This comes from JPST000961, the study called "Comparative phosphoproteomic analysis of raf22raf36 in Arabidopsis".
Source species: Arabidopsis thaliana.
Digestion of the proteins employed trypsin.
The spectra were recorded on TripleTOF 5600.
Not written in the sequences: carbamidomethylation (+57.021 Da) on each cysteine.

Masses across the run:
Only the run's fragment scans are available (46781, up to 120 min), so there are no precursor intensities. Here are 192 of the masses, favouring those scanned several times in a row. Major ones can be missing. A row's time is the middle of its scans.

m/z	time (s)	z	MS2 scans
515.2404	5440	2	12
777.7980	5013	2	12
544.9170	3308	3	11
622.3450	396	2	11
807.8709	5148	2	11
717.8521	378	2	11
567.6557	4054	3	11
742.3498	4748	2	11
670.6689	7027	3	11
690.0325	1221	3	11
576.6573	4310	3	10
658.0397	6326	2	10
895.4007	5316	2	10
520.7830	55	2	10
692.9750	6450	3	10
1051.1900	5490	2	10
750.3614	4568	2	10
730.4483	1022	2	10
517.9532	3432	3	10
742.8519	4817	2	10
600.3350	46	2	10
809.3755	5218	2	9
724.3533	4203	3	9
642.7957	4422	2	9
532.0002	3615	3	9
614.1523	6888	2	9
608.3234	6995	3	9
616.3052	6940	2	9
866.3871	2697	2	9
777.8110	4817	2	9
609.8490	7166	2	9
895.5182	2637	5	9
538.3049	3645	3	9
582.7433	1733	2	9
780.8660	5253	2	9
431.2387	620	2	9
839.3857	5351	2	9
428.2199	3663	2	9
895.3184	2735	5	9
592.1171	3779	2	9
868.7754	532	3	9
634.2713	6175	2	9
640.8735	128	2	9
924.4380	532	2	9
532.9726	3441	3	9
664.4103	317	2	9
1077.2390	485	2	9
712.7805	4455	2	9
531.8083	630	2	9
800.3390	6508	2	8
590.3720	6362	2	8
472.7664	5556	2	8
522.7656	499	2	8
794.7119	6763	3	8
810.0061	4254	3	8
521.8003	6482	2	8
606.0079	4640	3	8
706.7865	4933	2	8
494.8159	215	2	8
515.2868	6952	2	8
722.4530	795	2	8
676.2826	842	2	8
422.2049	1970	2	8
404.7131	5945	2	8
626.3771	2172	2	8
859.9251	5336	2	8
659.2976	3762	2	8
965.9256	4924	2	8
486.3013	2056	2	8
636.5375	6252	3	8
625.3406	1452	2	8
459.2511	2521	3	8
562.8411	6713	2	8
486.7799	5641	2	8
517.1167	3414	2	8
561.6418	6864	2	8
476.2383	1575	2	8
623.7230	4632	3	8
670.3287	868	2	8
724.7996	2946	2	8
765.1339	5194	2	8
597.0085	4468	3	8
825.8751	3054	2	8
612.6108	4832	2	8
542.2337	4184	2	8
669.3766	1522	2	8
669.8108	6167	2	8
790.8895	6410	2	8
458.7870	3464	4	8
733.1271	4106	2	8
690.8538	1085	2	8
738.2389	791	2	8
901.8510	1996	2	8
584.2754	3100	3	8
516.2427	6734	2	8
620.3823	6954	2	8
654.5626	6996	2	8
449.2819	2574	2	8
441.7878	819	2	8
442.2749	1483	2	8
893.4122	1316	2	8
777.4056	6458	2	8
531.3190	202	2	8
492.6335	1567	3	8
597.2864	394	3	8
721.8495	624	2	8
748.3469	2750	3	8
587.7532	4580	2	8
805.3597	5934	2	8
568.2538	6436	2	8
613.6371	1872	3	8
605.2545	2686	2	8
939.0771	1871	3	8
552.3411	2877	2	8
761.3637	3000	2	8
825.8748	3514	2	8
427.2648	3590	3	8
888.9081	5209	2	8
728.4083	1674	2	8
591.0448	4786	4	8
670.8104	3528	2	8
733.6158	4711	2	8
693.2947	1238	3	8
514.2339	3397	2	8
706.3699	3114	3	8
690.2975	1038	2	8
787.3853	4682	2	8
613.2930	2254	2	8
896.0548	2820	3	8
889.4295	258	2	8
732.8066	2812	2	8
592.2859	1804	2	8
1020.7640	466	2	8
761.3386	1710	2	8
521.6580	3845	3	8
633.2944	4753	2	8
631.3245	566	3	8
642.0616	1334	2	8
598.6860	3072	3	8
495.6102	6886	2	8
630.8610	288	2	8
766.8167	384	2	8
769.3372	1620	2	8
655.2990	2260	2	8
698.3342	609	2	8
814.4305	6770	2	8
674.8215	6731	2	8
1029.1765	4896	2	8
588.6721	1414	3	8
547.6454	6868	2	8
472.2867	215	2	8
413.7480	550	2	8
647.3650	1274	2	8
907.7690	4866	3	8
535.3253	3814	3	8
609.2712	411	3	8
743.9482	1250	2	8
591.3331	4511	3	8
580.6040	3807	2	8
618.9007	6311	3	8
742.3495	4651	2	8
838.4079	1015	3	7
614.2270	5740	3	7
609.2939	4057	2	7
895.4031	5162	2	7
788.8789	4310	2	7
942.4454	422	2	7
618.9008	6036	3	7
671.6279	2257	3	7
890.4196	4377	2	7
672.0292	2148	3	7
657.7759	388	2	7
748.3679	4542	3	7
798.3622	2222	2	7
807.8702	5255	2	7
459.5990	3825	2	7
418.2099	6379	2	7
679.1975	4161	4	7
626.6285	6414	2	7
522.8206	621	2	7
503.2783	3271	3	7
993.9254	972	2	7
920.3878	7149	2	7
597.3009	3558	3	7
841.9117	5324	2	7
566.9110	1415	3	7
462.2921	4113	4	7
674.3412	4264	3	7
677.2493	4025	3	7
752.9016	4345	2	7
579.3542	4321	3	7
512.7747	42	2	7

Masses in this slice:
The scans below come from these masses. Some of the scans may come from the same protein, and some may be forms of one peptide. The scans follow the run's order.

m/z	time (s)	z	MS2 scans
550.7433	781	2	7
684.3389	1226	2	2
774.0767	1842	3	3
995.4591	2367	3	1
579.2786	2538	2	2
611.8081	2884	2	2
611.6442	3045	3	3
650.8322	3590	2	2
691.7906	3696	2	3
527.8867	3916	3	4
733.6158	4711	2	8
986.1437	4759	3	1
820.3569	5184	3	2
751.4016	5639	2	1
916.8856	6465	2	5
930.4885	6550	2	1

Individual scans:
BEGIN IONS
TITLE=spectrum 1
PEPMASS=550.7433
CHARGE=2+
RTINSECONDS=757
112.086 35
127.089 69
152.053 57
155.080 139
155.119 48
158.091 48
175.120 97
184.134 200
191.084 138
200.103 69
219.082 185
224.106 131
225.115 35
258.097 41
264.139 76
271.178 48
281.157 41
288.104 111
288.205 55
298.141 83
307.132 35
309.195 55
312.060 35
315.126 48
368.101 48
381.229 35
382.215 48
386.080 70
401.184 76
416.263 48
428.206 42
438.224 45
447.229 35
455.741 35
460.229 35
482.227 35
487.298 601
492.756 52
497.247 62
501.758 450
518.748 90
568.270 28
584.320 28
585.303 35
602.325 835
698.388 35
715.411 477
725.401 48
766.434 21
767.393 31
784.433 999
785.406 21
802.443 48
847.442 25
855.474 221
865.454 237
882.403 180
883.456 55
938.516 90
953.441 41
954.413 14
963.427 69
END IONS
First choice: M[Oxidation]AS[Phospho]IDAQLR 0.99
Peaks accounted for: 784.433: y7-H3PO4, 602.325: y5, 487.298: y4, 715.411: y6, 501.758: p-H3PO4²⁺, 855.474: y8-H3PO4, 219.082: b2, 882.403: y7, 155.080: b2-CH4SO, 191.084: a2, 288.104: b3-H3PO4, 175.120: y1, 518.748: p-CH4SO²⁺, 401.184: b4-H3PO4, 386.080: b3, 200.103: int(AQ), 288.205: y2, 158.091: y1-NH3, 271.178: y2-NH3, 416.263: y3, 953.441: y8, 112.086: R-NH3 immonium, 585.303: y5-NH3, 698.388: y6-NH3, 584.320: y5-H2O

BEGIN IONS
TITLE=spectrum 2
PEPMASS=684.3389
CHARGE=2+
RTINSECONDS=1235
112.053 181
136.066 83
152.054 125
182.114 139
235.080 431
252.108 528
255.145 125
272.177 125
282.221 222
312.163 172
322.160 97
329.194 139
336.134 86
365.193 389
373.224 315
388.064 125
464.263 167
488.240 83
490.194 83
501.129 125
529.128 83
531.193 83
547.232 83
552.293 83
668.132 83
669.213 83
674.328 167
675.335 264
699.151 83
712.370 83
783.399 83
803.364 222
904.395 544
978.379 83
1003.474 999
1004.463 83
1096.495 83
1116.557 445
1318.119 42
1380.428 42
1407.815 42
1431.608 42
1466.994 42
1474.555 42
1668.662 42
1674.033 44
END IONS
First choice: NHIVTEWDTPR 0.99
Peaks accounted for: 1003.474: y8, 252.108: b2, 1116.557: y9, 235.080: b2-NH3, 365.193: b3, 373.224: y3, 675.335: p-H2O²⁺, 803.364: y6, 464.263: b4, 674.328: y5, 255.145: y2-NH3, 272.177: y2, 488.240: y4, 1096.495: b9

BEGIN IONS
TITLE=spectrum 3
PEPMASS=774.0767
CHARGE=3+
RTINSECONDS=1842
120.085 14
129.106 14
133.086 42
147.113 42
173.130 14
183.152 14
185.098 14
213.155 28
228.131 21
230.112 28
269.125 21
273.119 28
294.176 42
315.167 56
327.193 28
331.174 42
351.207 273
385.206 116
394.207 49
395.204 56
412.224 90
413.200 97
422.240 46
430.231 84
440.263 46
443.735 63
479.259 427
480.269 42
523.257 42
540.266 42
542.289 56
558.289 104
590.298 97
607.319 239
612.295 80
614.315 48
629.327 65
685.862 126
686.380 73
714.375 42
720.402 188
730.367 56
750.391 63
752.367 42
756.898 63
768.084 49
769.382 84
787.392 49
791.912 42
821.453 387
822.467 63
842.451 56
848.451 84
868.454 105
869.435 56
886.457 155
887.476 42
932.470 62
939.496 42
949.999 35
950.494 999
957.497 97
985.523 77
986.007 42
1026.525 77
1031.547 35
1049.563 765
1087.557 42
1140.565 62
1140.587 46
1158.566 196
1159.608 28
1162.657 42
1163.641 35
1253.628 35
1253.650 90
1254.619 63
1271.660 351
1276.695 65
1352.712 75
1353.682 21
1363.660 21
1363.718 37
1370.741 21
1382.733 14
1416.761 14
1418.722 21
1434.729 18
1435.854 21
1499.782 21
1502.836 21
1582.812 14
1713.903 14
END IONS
First choice: QTTVQATGVASNLVETIQGAGFK 0.99
Peaks accounted for: 950.494: y9, 1049.563: y10, 479.259: y5, 821.453: y8, 1271.660: b13, 351.207: y3, 607.319: y6, 1158.566: b12, 720.402: y7, 886.457: b9, 868.454: b9-H2O, 558.289: b5, 413.200: b4-NH3, 590.298: y6-NH3, 957.497: b10, 412.224: b4-H2O, 1253.650: b13-H2O, 769.382: b8-H2O, 430.231: b4, 612.295: b6-NH3, 1026.525: b11-H2O, 1352.712: b14-H2O, 629.327: b6, 1276.695: y12, 1254.619: b13-NH3, 1140.565: b12-H2O, 932.470: y9-H2O, 315.167: int(SNL), 730.367: b7, 869.435: b9-NH3, 787.392: b8, 768.084: p-H2O³⁺, 422.240: y4, 147.113: y1, 294.176: y2, 939.496: b10-H2O, 1087.557: y22-H2O²⁺, 1162.657: y11, 1363.718: y13, 1031.547: y10-H2O, 230.112: b2, 273.119: int(ASN), 1499.782: b15, 1353.682: b14-NH3, 1370.741: b14, 1416.761: y14-H2O, 1582.812: b16-H2O, 1713.903: b17

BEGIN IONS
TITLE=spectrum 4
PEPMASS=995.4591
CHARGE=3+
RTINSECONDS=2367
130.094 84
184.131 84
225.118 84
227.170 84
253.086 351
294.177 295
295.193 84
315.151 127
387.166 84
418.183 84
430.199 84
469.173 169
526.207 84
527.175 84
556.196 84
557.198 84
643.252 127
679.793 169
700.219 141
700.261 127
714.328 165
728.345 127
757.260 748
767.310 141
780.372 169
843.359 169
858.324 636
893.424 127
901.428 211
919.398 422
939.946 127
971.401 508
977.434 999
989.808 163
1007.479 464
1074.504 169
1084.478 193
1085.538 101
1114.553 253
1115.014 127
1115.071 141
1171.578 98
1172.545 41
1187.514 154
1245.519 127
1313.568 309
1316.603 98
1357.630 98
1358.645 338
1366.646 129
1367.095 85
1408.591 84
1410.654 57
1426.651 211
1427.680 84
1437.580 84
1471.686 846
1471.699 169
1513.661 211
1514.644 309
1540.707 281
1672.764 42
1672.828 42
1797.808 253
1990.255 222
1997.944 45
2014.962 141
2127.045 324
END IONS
First choice: DAGPSM[Oxidation]IRDDIGNISINDILTGGSDSTSM[Oxidation] 0.90
Peaks accounted for: 1471.686: b14, 757.260: y8, 858.324: y9, 971.401: y10, 1007.479: b19²⁺, 253.086: y2, 2127.045: b20, 1313.568: y13, 1540.707: b15-H2O, 1114.553: b21²⁺, 1797.808: y18, 1426.651: y14, 1513.661: y15, 1084.478: y11, 679.793: b13²⁺, 1187.514: b11, 1366.646: b27²⁺, 893.424: b17²⁺, 1171.578: b23²⁺, 1357.630: b27-H2O²⁺, 387.166: int(RDD), 556.196: y5, 557.198: b6-H2O

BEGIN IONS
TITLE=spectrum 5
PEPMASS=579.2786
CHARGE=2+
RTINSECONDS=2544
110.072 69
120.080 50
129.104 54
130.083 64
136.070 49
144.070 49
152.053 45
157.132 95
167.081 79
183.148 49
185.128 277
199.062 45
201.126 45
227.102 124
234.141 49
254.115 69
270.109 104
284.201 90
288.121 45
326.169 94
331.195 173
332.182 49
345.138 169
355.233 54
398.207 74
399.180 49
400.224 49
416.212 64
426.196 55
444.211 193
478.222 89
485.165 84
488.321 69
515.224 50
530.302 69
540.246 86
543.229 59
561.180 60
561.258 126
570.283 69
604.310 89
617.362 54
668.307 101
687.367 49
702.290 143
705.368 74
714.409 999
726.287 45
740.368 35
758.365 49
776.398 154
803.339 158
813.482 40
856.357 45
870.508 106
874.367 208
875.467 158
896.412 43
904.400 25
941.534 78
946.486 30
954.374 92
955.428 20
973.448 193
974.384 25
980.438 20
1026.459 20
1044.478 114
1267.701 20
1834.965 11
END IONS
First choice: LAVATGFS[Phospho]PSK 0.90
Peaks accounted for: 185.128: b2, 874.367: y8, 973.448: y9, 331.195: y3, 803.339: y7, 875.467: y9-H3PO4, 776.398: y8-H3PO4, 702.290: y6, 1044.478: y10, 157.132: a2, 284.201: b3, 478.222: y9-H2O²⁺, 604.310: y6-H3PO4, 705.368: y7-H3PO4, 530.302: p-H3PO4²⁺, 570.283: p-H2O²⁺, 129.104: y1-H2O, 355.233: b4, 120.080: F immonium, 234.141: y2, 400.224: y4-H3PO4, 856.357: y8-H2O, 946.486: y10-H3PO4, 955.428: y9-H2O, 1026.459: y10-H2O

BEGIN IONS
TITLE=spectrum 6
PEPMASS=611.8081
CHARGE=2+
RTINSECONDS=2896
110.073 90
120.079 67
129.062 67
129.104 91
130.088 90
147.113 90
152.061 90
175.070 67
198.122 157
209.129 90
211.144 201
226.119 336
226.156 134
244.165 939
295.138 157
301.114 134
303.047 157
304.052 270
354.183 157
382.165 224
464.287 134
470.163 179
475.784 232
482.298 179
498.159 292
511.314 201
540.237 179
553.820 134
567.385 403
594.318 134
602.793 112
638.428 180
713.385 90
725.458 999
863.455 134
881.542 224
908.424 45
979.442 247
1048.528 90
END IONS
First choice: SSS[Phospho]GVSAPLIPK 0.98
Peaks accounted for: 725.458: y7, 244.165: y2, 567.385: y5, 498.159: b5, 979.442: b10, 475.784: y10-H3PO4²⁺, 881.542: y9, 211.144: int(PL), 638.428: y6, 470.163: a5, 226.156: y2-H2O, 301.114: b4-H3PO4, 602.793: p-H2O²⁺, 130.088: y1-NH3, 147.113: y1, 1048.528: y10, 175.070: b2

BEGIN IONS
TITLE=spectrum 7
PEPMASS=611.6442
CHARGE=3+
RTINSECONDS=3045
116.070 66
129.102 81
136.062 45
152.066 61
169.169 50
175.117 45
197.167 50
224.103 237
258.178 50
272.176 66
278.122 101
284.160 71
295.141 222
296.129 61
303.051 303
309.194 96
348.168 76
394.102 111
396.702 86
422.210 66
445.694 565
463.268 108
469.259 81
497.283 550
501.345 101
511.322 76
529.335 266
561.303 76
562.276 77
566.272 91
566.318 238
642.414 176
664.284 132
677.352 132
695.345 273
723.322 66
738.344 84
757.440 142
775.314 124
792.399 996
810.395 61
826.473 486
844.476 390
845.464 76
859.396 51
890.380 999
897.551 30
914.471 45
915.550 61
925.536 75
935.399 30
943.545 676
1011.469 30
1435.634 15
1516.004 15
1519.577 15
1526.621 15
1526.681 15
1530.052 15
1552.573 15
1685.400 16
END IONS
First choice: KVTSIIDSVPES[Phospho]PQRP 0.99
Peaks accounted for: 890.380: y7, 792.399: y7-H3PO4, 943.545: b9, 445.694: y7²⁺, 497.283: y4, 826.473: b8-H2O, 844.476: b8, 695.345: y6-H3PO4, 529.335: b5, 642.414: b6, 757.440: b7, 664.284: y5, 775.314: y6-H2O, 394.102: int(PES[Phospho]), 463.268: b9-H2O²⁺, 396.702: y7-H3PO4²⁺, 511.322: b5-H2O, 925.536: b9-H2O, 284.160: int(SVP), 116.070: y1, 272.176: y2, 915.550: a9

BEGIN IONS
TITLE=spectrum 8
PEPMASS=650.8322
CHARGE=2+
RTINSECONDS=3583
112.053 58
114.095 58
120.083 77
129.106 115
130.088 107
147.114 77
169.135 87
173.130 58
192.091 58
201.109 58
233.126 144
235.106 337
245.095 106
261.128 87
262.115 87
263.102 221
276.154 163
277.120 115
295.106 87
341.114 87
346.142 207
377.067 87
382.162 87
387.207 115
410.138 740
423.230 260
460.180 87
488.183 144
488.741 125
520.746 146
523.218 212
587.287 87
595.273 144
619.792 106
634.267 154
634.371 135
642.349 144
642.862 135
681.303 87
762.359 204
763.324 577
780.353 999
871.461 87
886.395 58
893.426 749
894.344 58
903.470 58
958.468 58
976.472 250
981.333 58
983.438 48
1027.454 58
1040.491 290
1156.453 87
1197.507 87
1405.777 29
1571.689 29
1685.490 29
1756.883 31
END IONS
First choice: no peptide assigned

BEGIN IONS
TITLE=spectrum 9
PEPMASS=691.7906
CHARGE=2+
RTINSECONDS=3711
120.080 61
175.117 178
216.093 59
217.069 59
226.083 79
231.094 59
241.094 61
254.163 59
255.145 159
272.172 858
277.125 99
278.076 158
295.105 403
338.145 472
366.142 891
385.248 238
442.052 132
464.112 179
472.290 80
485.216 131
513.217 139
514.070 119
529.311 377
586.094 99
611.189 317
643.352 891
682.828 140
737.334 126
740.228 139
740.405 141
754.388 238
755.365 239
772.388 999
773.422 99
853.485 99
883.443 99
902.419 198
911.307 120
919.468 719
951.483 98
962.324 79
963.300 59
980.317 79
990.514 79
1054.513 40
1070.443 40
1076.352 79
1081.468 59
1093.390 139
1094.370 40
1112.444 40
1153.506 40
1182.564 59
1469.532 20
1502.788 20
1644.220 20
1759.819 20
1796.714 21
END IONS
First choice: [Gln->pyro-Glu]-QNS[Phospho]AFENGSLPR 0.99
Peaks accounted for: 772.388: y7, 366.142: b4-H3PO4, 643.352: y6, 272.172: y2, 919.468: y8, 295.105: b3-H3PO4, 529.311: y5, 611.189: b5, 755.365: y7-NH3, 385.248: y3, 754.388: y7-H2O, 464.112: b4, 175.117: y1, 255.145: y2-NH3, 513.217: b5-H3PO4, 740.228: b6, 1093.390: b10-H2O, 911.307: b8, 472.290: y4, 980.317: b9-H2O, 226.083: b2, 990.514: y9, 120.080: F immonium, 254.163: y2-H2O, 1094.370: b10-NH3

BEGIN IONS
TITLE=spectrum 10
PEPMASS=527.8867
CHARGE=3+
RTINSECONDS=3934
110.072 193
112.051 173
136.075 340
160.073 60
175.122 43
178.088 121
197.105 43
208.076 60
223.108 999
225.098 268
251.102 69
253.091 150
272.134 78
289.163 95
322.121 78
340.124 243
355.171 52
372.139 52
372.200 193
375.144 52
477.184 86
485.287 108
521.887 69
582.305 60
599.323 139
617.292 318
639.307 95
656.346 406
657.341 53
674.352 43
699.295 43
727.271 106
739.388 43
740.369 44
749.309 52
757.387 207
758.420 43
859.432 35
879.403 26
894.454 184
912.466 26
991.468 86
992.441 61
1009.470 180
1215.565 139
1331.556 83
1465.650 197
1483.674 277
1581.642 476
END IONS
First choice: SYSHDHTGNLT[Phospho]NR 0.99
Peaks accounted for: 223.108: a2, 1581.642: p, 656.346: y6-H3PO4, 136.075: Y immonium, 617.292: y11-H3PO4²⁺, 225.098: int(SH), 340.124: int(SHD), 757.387: y7-H3PO4, 372.200: y3-H3PO4, 110.072: H immonium, 894.454: y8-H3PO4, 1009.470: y9-H3PO4, 599.323: y5-H3PO4, 485.287: y4-H3PO4, 727.271: b6, 289.163: y2, 477.184: int(SHDH), 1331.556: y11, 272.134: y2-NH3, 251.102: b2, 521.887: p-H2O³⁺, 992.441: y8, 175.122: y1, 197.105: int(SH-CO)

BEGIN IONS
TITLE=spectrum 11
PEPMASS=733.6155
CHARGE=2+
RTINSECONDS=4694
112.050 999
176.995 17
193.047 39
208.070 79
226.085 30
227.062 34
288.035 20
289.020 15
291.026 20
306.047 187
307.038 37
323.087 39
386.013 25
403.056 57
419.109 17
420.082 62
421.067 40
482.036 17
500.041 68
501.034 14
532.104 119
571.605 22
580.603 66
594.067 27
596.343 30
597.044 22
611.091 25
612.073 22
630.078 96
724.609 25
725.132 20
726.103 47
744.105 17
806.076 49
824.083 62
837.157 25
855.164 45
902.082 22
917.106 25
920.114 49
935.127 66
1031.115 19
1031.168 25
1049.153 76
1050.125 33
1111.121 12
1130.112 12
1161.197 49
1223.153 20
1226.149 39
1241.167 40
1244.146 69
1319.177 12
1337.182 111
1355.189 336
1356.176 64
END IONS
First choice: not identified

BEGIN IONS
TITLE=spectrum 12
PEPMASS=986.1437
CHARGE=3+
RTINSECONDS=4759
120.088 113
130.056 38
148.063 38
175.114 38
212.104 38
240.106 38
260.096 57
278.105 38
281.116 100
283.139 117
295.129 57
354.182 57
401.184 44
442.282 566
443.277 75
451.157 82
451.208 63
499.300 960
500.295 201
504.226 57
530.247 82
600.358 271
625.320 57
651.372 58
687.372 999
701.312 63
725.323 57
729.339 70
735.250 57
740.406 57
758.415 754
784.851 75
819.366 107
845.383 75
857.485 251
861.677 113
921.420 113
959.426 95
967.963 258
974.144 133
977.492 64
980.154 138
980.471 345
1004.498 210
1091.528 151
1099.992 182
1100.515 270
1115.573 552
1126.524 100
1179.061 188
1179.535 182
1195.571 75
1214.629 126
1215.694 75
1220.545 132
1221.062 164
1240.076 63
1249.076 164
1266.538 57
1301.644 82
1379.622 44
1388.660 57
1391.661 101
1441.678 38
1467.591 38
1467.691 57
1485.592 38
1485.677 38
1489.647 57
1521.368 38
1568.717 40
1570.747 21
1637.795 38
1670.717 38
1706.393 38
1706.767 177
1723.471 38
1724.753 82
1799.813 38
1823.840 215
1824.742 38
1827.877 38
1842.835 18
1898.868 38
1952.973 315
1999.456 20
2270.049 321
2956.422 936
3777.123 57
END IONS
First choice: AASAAGTIM[Oxidation]TLSSW[Dioxidation]ATSSVEEVASTGPGIR 0.40
Peaks accounted for: 687.372: y7, 499.300: y5, 2956.422: p, 758.415: y8, 442.282: y4, 1115.573: y11, 980.471: p-NH3³⁺, 2270.049: b23, 600.358: y6, 967.963: y19-H2O²⁺, 857.485: y9, 1823.840: b19-H2O, 1004.498: b11, 1091.528: b12, 980.154: p-H2O³⁺, 1214.629: y12, 283.139: b4-H2O, 1724.753: b18-H2O, 530.247: b7, 1301.644: y13, 354.182: b5-H2O, 625.320: b8-H2O, 740.406: y8-H2O, 1467.691: b15, 1568.717: b16, 212.104: b3-H2O

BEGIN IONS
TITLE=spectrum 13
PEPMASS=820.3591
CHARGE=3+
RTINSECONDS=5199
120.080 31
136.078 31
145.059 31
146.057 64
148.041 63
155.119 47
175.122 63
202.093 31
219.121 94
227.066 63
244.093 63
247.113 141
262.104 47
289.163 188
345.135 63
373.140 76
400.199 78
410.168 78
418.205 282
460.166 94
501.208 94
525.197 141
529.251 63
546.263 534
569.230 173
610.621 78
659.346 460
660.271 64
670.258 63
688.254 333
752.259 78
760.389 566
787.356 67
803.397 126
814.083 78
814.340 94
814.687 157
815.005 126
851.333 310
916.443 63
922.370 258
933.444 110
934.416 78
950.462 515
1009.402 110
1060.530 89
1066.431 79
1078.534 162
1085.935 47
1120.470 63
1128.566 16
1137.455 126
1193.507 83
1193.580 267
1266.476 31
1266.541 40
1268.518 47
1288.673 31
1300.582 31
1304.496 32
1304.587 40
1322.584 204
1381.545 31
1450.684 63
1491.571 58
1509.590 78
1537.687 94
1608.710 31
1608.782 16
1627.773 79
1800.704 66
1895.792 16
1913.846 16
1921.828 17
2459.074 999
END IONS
First choice: M[Oxidation]VYDYYASGAEDQW[Trp->Kynurenin]TLQENR 0.90
Peaks accounted for: 760.389: y6, 546.263: y4, 950.462: y7, 659.346: y5, 688.254: b5, 851.333: b6, 418.205: y3, 922.370: b7, 1322.584: y10, 289.163: y2, 1078.534: y8, 814.687: p-NH3³⁺, 247.113: b2, 525.197: b4, 1137.455: b10, 933.444: y7-NH3, 1009.402: b8, 814.340: p-H2O³⁺, 1537.687: y13, 1060.530: y8-H2O, 1066.431: b9, 400.199: y3-H2O, 410.168: b3, 1509.590: b13, 1800.704: b15, 660.271: a5, 670.258: b5-H2O, 175.122: y1, 244.093: int(DQ), 1450.684: y12, 1491.571: b13-H2O, 1304.587: y10-H2O, 136.078: Y immonium, 1266.476: b11, 1381.545: b12, 1608.710: y14, 1895.792: b16-H2O

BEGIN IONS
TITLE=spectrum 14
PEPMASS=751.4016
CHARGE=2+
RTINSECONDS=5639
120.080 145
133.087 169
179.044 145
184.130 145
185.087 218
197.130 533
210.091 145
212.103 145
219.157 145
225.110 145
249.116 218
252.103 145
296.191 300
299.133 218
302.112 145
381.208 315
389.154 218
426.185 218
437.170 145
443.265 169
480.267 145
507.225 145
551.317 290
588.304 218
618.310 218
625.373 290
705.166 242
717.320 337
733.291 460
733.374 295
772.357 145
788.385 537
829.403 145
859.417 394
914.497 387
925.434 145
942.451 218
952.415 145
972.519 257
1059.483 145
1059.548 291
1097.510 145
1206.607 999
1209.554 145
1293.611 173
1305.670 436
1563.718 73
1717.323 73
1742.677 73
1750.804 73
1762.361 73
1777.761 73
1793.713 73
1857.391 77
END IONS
First choice: PVVFSLAAEGEAGVR 0.99
Peaks accounted for: 1206.607: y12, 788.385: y8, 197.130: b2, 1305.670: y13, 859.417: y9, 914.497: b9, 1059.548: y11, 625.373: b6-H2O, 972.519: y10, 588.304: y6, 443.265: b4, 120.080: F immonium

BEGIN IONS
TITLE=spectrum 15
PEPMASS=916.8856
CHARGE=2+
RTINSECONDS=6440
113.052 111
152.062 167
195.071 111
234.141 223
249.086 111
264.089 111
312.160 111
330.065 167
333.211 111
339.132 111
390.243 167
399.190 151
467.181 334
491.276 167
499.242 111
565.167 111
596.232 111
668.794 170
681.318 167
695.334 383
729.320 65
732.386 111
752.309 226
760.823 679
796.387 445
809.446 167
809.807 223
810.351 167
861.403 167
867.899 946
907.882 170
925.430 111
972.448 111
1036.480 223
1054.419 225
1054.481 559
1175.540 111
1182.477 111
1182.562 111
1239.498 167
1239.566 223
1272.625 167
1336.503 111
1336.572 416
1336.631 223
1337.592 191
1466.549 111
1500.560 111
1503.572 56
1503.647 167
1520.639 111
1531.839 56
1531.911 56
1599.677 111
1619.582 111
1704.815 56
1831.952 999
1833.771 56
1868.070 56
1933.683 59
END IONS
First choice: TIDS[Phospho]PGQEETGM[Oxidation]TGVSK 0.98
Peaks accounted for: 867.899: p-H3PO4²⁺, 760.823: y15-H3PO4²⁺, 1054.481: y10, 796.387: y8, 695.334: y7, 752.309: y14²⁺, 1239.566: y12, 1336.631: y13, 234.141: y2, 809.807: y15²⁺, 1036.480: y10-H2O, 668.794: y13²⁺, 907.882: p-H2O²⁺, 491.276: y5, 681.318: b7-H3PO4, 810.351: b8-H3PO4, 399.190: b4-H3PO4, 312.160: b3-H2O, 333.211: y3, 732.386: y8-CH4SO, 925.430: y9, 1500.560: b14, 1520.639: y15-H3PO4

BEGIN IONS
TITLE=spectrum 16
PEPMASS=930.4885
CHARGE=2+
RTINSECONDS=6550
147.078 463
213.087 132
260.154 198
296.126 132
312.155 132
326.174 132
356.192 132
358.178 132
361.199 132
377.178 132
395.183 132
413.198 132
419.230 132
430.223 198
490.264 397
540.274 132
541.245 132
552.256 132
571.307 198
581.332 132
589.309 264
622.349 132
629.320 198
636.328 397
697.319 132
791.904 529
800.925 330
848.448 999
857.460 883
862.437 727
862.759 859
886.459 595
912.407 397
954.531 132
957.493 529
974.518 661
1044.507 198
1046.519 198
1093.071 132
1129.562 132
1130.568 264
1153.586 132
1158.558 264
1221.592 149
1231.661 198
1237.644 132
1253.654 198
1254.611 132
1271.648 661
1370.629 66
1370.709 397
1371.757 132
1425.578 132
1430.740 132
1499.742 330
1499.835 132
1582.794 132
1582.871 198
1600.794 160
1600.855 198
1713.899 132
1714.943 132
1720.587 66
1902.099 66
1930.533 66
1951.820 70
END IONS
Against scan 3, the neutral mass is about 460.25 Da lighter. Recurring here: that scan's b4, b6, b9, b10, b12, b13 and b17. Moved by the same mass: scan 3's y6 to 147.078 (y1 here), y7 to 260.154 (y2 here), y8 to 361.199 (y3 here), y10 to 589.309 (y5 here).
First choice: QTTVQATGVASNLVETIQ 0.99
Peaks accounted for: 974.518: y9, 1271.648: b13, 886.459: b9, 957.493: b10, 147.078: y1, 1370.709: b14, 1499.742: b15, 589.309: y5, 1130.568: a12, 1158.558: b12, 260.154: y2, 430.223: b4, 571.307: y5-H2O, 629.320: b6, 1044.507: b11, 1231.661: y12, 1253.654: b13-H2O, 1600.794: b16, 213.087: b2-NH3, 361.199: y3, 413.198: b4-NH3, 540.274: b5-H2O, 1254.611: b13-NH3, 1430.740: y14, 1582.794: b16-H2O, 1713.899: b17

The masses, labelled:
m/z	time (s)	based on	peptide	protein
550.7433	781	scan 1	M[Oxidation]AS[Phospho]IDAQLR	phosphoenolpyruvate carboxylase (A0A7G2EJX0) (or a close relative)
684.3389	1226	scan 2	NHIVTEWDTPR	a variant or close relative of GLO1
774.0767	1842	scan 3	QTTVQATGVASNLVETIQGAGFK	hypothetical protein (A0A384L8F9)
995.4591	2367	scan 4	DAGPSM[Oxidation]IRDDIGNISINDILTGGSDSTSM[Oxidation]	SOQ1
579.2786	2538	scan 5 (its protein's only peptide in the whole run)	LAVATGFS[Phospho]PSK	GHR1 (rests on one peptide)
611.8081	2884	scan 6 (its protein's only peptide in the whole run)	SSS[Phospho]GVSAPLIPK	COPT5 (rests on one peptide)
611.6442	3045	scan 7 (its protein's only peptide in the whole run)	KVTSIIDSVPES[Phospho]PQRP	TRX9 (rests on one peptide)
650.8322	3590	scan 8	no label	-
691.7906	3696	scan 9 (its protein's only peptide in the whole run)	[Gln->pyro-Glu]-QNS[Phospho]AFENGSLPR	GC5 (rests on one peptide)
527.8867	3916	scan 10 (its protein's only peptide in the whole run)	SYSHDHTGNLT[Phospho]NR	CDKC-1 (or a close relative) (rests on one peptide)
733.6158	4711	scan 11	no label	-
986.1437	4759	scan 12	AASAAGTIM[Oxidation]TLSSW[Dioxidation]ATSSVEEVASTGPGIR (only a guess)	GLO1 (or a close relative), if the peptide is right
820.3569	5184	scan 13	M[Oxidation]VYDYYASGAEDQW[Trp->Kynurenin]TLQENR	GLO1 (or a close relative)
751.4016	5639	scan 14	PVVFSLAAEGEAGVR	GLO1
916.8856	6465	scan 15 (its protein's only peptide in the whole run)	TIDS[Phospho]PGQEETGM[Oxidation]TGVSK	PURA1 (rests on one peptide)
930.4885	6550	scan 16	QTTVQATGVASNLVETIQ	hypothetical protein (A0A384L8F9)

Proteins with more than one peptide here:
- Scans 2, 13 and 14: 3 peptides of Glycolate oxidase 1 (GLO1, Q9LRR9) or of its close relatives. Scan 12 may belong here too.
- Scans 3 and 16: 2 peptides of hypothetical protein (AXX17_At5g14380, A0A384L8F9). These scans cover residues 140-162 of its 178 residues.